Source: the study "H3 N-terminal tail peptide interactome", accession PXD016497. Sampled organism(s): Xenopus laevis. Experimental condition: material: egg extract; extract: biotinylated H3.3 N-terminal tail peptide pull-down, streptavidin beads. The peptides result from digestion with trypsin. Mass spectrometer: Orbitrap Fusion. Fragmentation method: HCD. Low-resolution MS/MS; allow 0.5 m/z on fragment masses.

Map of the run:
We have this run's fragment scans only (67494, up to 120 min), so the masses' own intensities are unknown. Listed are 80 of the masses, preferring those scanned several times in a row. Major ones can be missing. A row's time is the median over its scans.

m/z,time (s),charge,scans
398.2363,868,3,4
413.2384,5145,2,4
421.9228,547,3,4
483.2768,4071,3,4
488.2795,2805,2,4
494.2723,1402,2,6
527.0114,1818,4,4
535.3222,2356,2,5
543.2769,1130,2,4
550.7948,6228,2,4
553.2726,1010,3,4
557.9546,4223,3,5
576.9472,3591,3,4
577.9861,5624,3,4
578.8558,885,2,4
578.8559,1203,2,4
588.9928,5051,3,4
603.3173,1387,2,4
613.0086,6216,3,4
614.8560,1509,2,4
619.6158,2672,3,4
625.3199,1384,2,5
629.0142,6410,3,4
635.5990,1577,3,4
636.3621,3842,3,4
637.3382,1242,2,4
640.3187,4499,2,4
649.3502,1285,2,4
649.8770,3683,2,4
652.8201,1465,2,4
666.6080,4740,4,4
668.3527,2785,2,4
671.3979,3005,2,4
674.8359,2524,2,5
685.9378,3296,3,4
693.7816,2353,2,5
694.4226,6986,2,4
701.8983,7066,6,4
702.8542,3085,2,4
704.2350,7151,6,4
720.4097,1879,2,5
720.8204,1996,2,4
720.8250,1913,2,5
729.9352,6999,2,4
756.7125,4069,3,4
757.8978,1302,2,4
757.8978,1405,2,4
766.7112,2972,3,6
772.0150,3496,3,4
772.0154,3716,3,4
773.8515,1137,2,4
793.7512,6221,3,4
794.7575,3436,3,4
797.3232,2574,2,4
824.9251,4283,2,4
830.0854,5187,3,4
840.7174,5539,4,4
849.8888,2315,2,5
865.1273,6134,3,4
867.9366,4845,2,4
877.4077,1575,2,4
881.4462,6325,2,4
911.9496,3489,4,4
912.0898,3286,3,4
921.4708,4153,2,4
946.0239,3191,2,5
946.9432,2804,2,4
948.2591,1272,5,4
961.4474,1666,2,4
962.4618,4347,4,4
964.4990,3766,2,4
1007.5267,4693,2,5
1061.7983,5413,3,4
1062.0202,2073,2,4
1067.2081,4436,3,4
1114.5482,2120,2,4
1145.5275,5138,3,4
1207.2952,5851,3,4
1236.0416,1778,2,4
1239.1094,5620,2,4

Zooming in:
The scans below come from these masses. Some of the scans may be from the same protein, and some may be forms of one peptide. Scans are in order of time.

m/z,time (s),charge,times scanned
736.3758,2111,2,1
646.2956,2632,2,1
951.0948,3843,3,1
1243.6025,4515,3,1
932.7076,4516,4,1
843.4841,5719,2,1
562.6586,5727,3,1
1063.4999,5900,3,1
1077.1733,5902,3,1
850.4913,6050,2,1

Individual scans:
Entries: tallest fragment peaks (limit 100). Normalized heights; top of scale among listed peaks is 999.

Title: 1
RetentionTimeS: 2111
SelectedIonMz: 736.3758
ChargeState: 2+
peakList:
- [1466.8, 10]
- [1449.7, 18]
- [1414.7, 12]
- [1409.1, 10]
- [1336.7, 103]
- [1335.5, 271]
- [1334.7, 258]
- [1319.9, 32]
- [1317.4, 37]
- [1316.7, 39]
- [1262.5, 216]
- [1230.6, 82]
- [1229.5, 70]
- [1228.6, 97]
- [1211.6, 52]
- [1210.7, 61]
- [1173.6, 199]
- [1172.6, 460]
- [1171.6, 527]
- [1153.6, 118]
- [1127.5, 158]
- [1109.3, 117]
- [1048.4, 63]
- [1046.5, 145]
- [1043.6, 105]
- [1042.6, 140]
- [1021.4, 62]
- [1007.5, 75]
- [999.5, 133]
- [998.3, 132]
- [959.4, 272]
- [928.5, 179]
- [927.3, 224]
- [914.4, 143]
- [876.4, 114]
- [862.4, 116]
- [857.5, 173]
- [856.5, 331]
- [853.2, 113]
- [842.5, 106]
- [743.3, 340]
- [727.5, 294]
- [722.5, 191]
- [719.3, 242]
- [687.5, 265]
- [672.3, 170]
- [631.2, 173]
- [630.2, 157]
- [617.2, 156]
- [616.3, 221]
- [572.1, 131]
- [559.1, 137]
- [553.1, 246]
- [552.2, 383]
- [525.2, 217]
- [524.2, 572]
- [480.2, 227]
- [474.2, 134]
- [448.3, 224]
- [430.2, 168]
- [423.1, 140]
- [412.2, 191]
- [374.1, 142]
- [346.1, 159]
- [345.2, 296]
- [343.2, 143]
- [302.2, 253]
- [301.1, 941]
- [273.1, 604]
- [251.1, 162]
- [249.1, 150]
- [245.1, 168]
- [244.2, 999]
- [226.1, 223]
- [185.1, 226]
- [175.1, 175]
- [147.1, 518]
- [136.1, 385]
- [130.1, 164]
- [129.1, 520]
Best hit: HYEEALLAAETPK - 0.99
Peak assignments:
y1-H2O 129.1
Y immonium 136.1
y1 147.1
y2-H2O 226.1
y2 244.2
a2 273.1
b2 301.1
y3 345.2
b3-H2O 412.2
b3 430.2
y4 474.2
b4 559.1
y6 616.3
b5 630.2
precursor-H2O²⁺ 727.5
b6 743.3
y8 842.5
b7 856.5
b7 13C 857.5
b8 927.3
b9 998.3
y10 1042.6
y10 13C 1043.6
b10 1127.5
y11 1171.6
y11 13C 1172.6
b11-H2O 1210.7
b11 1228.6
b11 13C 1229.5
y12-H2O 1316.7
y12 1334.7
y12 13C 1335.5

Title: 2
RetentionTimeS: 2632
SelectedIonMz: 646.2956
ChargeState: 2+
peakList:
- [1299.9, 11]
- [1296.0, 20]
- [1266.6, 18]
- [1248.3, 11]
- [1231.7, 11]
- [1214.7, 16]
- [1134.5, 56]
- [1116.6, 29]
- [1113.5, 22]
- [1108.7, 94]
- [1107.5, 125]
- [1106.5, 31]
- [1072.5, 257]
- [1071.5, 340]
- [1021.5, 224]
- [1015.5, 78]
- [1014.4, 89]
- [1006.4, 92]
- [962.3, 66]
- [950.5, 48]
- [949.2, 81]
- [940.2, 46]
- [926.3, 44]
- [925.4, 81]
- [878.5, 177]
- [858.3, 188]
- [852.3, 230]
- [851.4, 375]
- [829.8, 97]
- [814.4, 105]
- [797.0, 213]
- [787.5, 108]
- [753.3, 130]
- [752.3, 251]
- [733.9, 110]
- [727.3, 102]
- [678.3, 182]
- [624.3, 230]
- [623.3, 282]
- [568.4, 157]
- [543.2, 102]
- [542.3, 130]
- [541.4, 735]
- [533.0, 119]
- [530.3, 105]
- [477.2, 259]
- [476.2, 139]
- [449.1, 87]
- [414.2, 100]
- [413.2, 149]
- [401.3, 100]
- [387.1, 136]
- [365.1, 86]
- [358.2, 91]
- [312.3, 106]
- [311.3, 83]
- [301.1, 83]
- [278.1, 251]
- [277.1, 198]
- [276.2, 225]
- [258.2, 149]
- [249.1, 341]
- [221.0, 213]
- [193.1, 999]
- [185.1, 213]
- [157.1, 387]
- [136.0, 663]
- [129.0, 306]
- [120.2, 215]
Best hit: GYGYVEFAEEK - 0.99
Peak assignments:
F immonium 120.2
y1-H2O 129.0
Y immonium 136.0
a2 193.1
b2 221.0
y2-H2O 258.2
y2 276.2
b3 278.1
y5²⁺ 312.3
y3-H2O 387.1
a4 413.2
y4 476.2
y5 623.3
y6 752.3
y6 13C 753.3
y7 851.4
y7 13C 852.3
y8 1014.4
y9 1071.5
y9 13C 1072.5

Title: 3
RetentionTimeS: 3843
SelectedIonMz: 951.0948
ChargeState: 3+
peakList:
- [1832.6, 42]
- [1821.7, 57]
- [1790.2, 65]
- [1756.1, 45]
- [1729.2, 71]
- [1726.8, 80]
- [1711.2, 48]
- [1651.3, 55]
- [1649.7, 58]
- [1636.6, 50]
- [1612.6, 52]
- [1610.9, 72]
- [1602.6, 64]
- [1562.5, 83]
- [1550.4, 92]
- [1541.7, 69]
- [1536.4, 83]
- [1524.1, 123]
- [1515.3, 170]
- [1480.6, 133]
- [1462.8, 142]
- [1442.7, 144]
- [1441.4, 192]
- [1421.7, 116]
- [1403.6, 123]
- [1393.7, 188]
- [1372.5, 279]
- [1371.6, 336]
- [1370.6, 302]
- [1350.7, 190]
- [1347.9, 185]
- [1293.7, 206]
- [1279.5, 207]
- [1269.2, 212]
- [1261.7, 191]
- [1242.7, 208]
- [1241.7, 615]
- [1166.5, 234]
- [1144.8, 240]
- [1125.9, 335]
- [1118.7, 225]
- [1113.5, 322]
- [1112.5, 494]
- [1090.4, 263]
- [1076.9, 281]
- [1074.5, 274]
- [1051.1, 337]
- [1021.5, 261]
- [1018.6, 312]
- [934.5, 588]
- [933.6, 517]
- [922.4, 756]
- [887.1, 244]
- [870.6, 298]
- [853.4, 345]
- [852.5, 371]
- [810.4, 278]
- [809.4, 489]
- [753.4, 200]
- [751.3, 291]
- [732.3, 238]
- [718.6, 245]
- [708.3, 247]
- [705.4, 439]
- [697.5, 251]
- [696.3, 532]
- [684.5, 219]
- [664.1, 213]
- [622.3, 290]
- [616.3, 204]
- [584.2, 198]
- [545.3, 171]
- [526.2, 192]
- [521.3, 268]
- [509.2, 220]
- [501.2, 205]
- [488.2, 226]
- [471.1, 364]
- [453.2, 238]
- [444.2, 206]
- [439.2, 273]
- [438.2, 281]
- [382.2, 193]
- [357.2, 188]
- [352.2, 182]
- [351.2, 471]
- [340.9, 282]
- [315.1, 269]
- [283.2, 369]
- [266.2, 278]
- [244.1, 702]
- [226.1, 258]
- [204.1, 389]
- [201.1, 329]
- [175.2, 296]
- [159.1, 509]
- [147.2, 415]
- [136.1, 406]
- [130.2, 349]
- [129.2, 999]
Best hit: HKGDEEILEDNEAEEMETETGLFGK isolated at M+1 - 0.99
Peak assignments:
y1-H2O 129.2
y1 147.2
y2 204.1
b2 266.2
y3 351.2
b4 438.2
y5 521.3
b9²⁺ 526.2
y6 622.3
b6 696.3
b6 13C 697.5
b12²⁺ 705.4
y7 751.3
b7 809.4
b7 13C 810.4
y8 852.5
b8 922.4
y18²⁺ 1021.5
y10 1112.5
y10 13C 1113.5
b10 1166.5
y11 or b22-H2O²⁺ 1241.7
y12 1370.6
b13 1480.6

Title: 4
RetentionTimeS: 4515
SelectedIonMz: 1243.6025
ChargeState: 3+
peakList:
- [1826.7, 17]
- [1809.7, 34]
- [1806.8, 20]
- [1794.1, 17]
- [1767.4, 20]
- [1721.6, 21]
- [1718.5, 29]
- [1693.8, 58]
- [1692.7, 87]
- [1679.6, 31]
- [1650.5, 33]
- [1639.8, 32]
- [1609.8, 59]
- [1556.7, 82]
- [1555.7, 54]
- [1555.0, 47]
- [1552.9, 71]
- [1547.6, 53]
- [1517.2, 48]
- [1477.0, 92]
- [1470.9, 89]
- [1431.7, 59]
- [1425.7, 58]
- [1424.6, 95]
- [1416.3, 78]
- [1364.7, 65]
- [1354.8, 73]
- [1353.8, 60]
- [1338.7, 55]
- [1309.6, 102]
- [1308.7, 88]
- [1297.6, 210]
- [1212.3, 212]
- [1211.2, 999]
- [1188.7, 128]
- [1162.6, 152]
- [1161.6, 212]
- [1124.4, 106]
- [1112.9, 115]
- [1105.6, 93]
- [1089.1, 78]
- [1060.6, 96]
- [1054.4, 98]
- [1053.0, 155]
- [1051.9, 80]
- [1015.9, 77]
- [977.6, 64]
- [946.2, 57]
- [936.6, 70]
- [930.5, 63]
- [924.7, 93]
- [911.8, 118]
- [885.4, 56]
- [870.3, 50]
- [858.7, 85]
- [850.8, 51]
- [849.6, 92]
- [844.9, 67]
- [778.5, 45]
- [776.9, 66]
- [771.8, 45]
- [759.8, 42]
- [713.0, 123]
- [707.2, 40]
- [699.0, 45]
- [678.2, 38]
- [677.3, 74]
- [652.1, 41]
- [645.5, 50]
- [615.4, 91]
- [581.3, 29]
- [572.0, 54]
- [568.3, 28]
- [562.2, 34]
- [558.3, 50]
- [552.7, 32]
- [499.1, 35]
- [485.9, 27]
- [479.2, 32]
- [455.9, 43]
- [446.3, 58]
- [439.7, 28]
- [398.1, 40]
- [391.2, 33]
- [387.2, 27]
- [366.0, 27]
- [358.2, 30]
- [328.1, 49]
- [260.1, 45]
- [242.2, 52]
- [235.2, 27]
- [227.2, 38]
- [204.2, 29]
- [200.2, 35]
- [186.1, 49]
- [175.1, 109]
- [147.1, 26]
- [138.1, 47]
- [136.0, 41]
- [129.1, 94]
Best hit: KAPSRLNSEEQLAQYMSDAGN(deam)EFGPGTAYGNALIK - 0.35; KAPSRLNSEEQLAQYMSDAGNEFGPGTAYGNALIK isolated at M+1 - 0.25; KAPSRLNSEEQLAQ(deam)YMSDAGNEFGPGTAYGNALIK - 0.10
Peak assignments (best match):
y1-H2O 129.1
Y immonium 136.0
y1 147.1
b2 200.2
y2-H2O 242.2
y2 260.1
y5 558.3
y12²⁺ 581.3
y6 615.4
b12²⁺ 677.3
b13²⁺ 713.0
y7 778.5
y8 849.6
y8 13C 850.8
b15²⁺ 858.7
b19²⁺ 1060.6
y12 1161.6
y12 13C 1162.6
y23²⁺ 1188.7
b22²⁺ 1211.2
y13 1308.7
y25²⁺ 1309.6
b12 1353.8
b13 1424.6
b13 13C 1425.7
y16 1609.8

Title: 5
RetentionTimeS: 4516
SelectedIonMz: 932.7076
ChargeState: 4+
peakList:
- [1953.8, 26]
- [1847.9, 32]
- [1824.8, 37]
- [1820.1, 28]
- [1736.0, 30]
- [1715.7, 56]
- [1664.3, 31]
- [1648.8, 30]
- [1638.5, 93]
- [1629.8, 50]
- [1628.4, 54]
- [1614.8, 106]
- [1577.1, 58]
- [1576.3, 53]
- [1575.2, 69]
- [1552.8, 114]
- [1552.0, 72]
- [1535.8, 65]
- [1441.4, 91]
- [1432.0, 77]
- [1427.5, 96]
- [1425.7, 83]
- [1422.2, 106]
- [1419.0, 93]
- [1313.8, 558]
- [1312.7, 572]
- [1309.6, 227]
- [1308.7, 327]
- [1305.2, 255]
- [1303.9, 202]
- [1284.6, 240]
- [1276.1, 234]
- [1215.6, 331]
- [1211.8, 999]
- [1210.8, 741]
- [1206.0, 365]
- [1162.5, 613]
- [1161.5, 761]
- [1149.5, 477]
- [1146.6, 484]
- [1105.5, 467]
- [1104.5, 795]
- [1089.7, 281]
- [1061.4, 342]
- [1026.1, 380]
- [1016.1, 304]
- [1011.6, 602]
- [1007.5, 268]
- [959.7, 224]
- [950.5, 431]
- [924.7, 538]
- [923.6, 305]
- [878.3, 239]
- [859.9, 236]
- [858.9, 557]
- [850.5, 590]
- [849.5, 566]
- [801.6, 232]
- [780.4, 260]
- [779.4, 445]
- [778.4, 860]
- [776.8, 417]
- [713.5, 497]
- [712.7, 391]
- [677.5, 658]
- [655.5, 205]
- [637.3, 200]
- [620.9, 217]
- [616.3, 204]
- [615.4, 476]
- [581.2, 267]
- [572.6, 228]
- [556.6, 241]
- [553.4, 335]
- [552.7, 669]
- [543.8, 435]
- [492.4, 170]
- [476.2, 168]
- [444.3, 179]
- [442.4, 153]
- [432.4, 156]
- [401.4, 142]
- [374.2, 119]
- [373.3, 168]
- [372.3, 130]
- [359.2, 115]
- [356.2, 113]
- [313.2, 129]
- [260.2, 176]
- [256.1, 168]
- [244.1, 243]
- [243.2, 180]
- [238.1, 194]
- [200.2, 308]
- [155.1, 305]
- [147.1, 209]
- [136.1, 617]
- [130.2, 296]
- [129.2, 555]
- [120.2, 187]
Best hit: KAPSRLNSEEQLAQYMSDAGNEFGPGTAYGNALIK - 0.99
Peak assignments:
F immonium 120.2
Y immonium 136.1
y1 147.1
b2 200.2
y2-NH3 243.2
y2 260.2
y3-NH3 or a4 356.2
y3 373.3
y4 444.3
b9²⁺ 492.4
b10²⁺ 556.6
y12²⁺ 581.2
y6 615.4
y6 13C 616.3
b11²⁺ 620.9
b12²⁺ 677.5
b13²⁺ 712.7
b14²⁺ or y15²⁺ 776.8
y7 778.4
y7 13C 779.4
y8 849.5
b15²⁺ 858.9
y9 950.5
y10 1007.5
b18-H2O²⁺ 1016.1
y11 1104.5
y11 13C 1105.5
y12 1161.5
y12 13C 1162.5
b22²⁺ 1210.8
y13 or y25²⁺ 1308.7
b24²⁺ 1312.7
b14-NH3 1535.8
b14 1552.8

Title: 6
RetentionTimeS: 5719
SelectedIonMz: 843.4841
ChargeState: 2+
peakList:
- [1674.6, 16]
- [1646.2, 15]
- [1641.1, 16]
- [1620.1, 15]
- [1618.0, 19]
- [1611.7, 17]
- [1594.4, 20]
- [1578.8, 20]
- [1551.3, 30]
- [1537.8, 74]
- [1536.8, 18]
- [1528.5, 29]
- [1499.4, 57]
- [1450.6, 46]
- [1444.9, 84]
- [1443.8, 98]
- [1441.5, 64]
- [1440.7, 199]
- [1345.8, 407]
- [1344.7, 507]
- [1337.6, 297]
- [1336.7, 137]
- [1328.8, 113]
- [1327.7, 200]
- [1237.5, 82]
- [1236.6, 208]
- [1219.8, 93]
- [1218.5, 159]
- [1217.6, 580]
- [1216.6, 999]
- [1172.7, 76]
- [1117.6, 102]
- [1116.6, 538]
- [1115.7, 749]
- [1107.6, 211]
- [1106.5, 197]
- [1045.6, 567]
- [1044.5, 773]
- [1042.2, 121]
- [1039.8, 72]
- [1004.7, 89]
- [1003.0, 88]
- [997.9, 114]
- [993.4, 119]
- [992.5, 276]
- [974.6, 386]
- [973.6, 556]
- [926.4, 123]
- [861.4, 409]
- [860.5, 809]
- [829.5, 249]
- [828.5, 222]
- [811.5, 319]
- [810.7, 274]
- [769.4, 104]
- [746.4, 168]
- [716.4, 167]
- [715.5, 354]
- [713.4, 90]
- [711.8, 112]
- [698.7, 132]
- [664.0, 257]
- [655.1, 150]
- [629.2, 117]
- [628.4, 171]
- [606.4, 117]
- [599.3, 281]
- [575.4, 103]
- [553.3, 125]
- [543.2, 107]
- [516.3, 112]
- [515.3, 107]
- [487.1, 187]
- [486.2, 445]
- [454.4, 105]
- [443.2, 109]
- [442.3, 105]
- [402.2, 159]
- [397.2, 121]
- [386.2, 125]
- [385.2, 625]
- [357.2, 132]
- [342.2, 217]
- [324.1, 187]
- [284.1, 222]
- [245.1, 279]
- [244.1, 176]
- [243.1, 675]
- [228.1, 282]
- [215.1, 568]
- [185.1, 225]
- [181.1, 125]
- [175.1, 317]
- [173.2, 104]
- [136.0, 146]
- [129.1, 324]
Best hit: ELVQTAAINFLTPLR - 0.99
Peak assignments:
y1 175.1
a2 215.1
b2 243.1
b3-H2O 324.1
b3 342.2
y3 385.2
y3 13C 386.2
a4 442.3
y4 486.2
y4 13C 487.1
a5 543.2
b5-H2O 553.3
y5 599.3
y12-H2O²⁺ 664.0
b7 713.4
y6 746.4
y7 860.5
y7 13C 861.4
y8 973.6
y8 13C 974.6
y9 1044.5
y9 13C 1045.6
y10 1115.7
y10 13C 1116.6
a11 1172.7
y11 1216.6
y11 13C 1217.6
y12 1344.7
y12 13C 1345.8
y13 1443.8
y13 13C 1444.9

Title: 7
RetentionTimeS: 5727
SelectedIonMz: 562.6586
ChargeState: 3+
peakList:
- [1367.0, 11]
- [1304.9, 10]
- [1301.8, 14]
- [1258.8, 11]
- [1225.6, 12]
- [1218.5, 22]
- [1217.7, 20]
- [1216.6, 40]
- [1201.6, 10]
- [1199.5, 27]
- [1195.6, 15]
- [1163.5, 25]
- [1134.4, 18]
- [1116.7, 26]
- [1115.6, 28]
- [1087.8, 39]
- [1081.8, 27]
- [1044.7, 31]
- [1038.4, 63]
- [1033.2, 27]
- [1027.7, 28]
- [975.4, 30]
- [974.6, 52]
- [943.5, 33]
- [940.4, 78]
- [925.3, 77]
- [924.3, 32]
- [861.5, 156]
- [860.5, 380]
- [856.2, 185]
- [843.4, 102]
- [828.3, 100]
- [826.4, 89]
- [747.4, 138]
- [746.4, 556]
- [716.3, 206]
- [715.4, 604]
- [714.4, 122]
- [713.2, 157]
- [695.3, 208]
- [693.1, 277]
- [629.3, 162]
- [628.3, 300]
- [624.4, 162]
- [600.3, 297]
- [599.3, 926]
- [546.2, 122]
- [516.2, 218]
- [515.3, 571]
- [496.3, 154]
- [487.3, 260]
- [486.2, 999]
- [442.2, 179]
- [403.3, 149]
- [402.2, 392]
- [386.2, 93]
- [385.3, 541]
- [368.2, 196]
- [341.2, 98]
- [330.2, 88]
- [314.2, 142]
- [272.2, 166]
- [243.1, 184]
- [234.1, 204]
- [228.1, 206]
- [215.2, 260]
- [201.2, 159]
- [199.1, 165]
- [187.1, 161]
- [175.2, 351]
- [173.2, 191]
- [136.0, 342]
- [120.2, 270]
Same neutral mass as scan 6, at another charge and at about the same time. The peaks in common include that scan's y3, y4, y5, y6, y7, y9, y10 and y11.
Best hit: ELVQTAAINFLTPLR - 0.99
Peak assignments:
F immonium 120.2
y1 175.2
a2 215.2
b2 243.1
a3 314.2
y3-NH3 368.2
y3 385.3
y3 13C 386.2
a4 442.2
y4 486.2
y5 599.3
y5 13C 600.3
b6-H2O 624.4
y6 746.4
y6 13C 747.4
b8 826.4
y7 860.5
y7 13C 861.5
b9 940.4
y9 1044.7
b10 1087.8
y10 1115.6
y11 1216.6
y11 13C 1217.7
b12 1301.8

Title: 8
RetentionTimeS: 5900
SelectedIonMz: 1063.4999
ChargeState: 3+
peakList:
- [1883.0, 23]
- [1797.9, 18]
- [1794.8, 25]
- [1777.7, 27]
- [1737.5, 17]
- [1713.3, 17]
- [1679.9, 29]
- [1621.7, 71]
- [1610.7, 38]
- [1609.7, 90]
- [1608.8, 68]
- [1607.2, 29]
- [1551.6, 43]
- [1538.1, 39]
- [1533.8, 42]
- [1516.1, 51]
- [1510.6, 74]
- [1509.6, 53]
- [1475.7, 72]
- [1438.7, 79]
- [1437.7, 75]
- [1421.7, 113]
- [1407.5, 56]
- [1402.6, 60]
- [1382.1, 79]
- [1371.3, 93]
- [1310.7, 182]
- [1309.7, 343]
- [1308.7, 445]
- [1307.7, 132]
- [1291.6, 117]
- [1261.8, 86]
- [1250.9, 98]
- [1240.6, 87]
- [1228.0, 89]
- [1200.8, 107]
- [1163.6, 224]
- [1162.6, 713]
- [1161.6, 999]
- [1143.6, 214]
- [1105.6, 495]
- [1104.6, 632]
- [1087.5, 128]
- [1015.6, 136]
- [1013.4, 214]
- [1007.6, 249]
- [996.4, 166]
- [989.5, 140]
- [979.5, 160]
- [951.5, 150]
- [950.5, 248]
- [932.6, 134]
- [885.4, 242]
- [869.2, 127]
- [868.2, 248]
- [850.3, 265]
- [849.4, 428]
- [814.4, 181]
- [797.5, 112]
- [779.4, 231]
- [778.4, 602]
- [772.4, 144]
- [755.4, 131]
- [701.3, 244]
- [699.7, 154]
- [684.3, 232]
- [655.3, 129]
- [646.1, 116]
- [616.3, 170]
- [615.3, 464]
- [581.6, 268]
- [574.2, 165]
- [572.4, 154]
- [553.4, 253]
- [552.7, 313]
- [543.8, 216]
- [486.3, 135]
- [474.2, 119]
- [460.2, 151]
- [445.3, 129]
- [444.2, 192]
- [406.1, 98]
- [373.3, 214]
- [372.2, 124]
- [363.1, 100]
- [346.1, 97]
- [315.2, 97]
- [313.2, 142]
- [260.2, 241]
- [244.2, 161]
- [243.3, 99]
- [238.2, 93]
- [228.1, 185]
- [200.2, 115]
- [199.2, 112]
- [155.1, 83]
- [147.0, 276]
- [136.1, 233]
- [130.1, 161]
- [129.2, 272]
Compared with scan 5, the neutral mass is about 539.32 Da lighter. Recurring here: scan 5's y6, y7, y8, y9, y10, y11, y12 and y12²⁺. Moved by the same mass: scan 5's b14 to 1013.4 (b9 here).
Best hit: LNSEEQLAQYMSDAGNEFGPGTAYGNALIK - 0.99
Peak assignments:
Y immonium 136.1
y1 147.0
a2 200.2
b2 228.1
y2 260.2
b3 315.2
y3 373.3
b4 or y4 444.2
y11²⁺ 552.7
y12²⁺ 581.6
y6 615.3
y6 13C 616.3
b6-NH3 684.3
b6 701.3
y7 778.4
y7 13C 779.4
b7 814.4
y8 849.4
y8 13C 850.3
b8 885.4
y9 950.5
y9 13C 951.5
y10-H2O 989.5
b9-NH3 996.4
y10 1007.6
b9 1013.4
y11-NH3 1087.5
y11 1104.6
y11 13C 1105.6
y12-H2O or y22-H2O²⁺ 1143.6
y12 1161.6
y12 13C 1162.6
y13-NH3 1291.6
y13 1308.7
y13 13C 1309.7
b13 1509.6
y15-H2O 1533.8
y29²⁺ 1538.1
y16 1608.8
y17 1679.9
y18-NH3 1777.7
y18 1794.8

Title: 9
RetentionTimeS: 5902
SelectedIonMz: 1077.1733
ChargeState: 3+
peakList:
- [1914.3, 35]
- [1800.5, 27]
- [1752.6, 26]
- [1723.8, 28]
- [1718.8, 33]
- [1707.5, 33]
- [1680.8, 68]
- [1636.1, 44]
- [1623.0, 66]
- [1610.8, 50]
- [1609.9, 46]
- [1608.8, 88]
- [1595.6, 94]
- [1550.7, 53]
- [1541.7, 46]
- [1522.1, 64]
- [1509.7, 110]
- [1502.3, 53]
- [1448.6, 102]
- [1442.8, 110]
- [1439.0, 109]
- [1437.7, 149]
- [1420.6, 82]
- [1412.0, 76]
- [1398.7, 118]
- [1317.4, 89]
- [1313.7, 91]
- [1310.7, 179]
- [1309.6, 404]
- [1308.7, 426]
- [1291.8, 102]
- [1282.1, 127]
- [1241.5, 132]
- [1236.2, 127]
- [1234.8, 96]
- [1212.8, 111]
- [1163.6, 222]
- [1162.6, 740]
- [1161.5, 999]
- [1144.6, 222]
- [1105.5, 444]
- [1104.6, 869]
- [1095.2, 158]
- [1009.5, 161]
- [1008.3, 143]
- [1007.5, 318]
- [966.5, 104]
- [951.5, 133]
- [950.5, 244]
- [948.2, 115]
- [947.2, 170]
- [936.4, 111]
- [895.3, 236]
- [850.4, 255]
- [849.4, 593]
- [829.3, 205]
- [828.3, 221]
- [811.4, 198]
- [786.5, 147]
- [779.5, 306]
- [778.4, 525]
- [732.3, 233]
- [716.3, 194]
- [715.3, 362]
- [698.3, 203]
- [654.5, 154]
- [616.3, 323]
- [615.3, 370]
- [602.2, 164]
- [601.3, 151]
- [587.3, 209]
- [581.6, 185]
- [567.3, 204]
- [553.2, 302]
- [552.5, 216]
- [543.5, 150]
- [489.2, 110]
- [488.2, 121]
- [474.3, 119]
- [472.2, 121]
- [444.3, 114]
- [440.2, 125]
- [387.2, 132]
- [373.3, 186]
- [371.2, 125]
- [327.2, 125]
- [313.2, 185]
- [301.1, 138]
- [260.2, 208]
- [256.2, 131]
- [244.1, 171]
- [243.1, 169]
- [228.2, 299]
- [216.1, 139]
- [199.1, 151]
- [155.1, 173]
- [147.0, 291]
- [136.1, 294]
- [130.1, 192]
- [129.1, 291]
Best hit: INTEEQLAQYMNDAGNEFGPGTAYGNALIK - 0.99
Peak assignments:
y1-H2O 129.1
Y immonium 136.1
y1 147.0
b2 228.2
y2 260.2
a3 301.1
y3 373.3
b4-H2O 440.2
y4 444.3
y11²⁺ 553.2
y12²⁺ 581.6
b5 587.3
y6 615.3
b6-NH3 698.3
b6 715.3
b6 13C 716.3
y7 778.4
y7 13C 779.5
b7 828.3
y8 849.4
y8 13C 850.4
y9 950.5
y9 13C 951.5
y10 1007.5
y10 13C 1008.3
b9-H2O 1009.5
y11 1104.6
y11 13C 1105.5
y12-NH3 1144.6
y12 1161.5
y12 13C 1162.6
y13 1308.7
y13 13C 1309.6
y14 1437.7
b13 1550.7
y16 1608.8
y16 13C 1609.9

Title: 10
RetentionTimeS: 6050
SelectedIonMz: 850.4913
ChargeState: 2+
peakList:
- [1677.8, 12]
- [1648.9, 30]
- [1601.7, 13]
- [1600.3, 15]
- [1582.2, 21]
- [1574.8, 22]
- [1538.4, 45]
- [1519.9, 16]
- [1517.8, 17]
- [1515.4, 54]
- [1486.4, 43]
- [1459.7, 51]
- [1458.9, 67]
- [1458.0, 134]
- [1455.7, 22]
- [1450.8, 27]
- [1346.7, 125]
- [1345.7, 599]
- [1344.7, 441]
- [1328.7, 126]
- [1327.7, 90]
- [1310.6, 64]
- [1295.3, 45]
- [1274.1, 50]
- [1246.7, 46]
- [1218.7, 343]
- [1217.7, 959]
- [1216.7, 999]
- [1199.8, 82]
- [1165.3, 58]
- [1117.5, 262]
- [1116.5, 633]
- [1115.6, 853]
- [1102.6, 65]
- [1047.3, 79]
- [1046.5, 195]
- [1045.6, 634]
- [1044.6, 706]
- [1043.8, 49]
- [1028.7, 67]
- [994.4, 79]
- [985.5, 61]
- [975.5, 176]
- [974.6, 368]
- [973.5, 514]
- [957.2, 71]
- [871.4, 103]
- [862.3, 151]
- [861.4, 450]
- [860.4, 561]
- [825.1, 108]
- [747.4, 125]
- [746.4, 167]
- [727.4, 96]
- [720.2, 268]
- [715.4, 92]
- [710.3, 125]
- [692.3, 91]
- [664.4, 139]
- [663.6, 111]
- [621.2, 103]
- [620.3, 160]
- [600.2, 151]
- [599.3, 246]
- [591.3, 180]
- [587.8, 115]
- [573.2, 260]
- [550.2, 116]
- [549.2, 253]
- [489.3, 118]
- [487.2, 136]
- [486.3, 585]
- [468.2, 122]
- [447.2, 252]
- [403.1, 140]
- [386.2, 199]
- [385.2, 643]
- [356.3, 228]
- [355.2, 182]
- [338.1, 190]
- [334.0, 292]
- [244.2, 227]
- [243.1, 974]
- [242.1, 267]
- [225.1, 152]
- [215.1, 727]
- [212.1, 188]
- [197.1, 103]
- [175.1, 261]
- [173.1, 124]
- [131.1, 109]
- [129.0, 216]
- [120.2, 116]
Best hit: ELIQTAAINFLTPLR - 0.99
Peak assignments:
F immonium 120.2
y1 175.1
a2 215.1
b2-H2O 225.1
b2 243.1
b3-H2O 338.1
b3 356.3
y3 385.2
y3 13C 386.2
y4-H2O 468.2
y4 486.3
y4 13C 487.2
y10-H2O²⁺ 549.2
y5 599.3
b7-NH3 710.3
b7 727.4
y6 746.4
y7 860.4
y8 973.5
y8 13C 974.6
y9 1044.6
y10 1115.6
y10 13C 1116.5
y11 1216.7
y11 13C 1217.7
y12-NH3 1327.7
y12 1344.7

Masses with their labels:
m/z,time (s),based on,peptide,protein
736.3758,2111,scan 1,HYEEALLAAETPK,sart3.L
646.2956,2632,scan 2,GYGYVEFAEEK,sart3.L
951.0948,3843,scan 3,HKGDEEILEDNEAEEMETETGLFGK isolated at M+1,sart3.L
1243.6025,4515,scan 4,KAPSRLNSEEQLAQYMSDAGN(deam)EFGPGTAYGNALIK (only a guess),"sh3glb1.S, if the peptide is right"
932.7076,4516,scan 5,KAPSRLNSEEQLAQYMSDAGNEFGPGTAYGNALIK,sh3glb1.S
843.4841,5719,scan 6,ELVQTAAINFLTPLR,a variant or close relative of sh3glb1.S
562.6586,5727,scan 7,ELVQTAAINFLTPLR,a variant or close relative of sh3glb1.S
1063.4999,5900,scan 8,LNSEEQLAQYMSDAGNEFGPGTAYGNALIK,sh3glb1.S
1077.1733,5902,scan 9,INTEEQLAQYMNDAGNEFGPGTAYGNALIK,a variant or close relative of sh3glb1.S
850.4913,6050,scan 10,ELIQTAAINFLTPLR,sh3glb1.S

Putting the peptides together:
- Scans 1, 2 and 3: 3 peptides of Spliceosome associated factor 3, U4/U6 recycling protein (sart3.L, A0A974I575). These scans cover residues 272-284, 622-646 and 720-730 of its 933 residues.
- Scans 5, 6, 7, 8, 9 and 10: 5 peptides of Endophilin-B1 (sh3glb1.S, A0A8J1N0I5) or of its close relatives. Scan 4 may belong here too.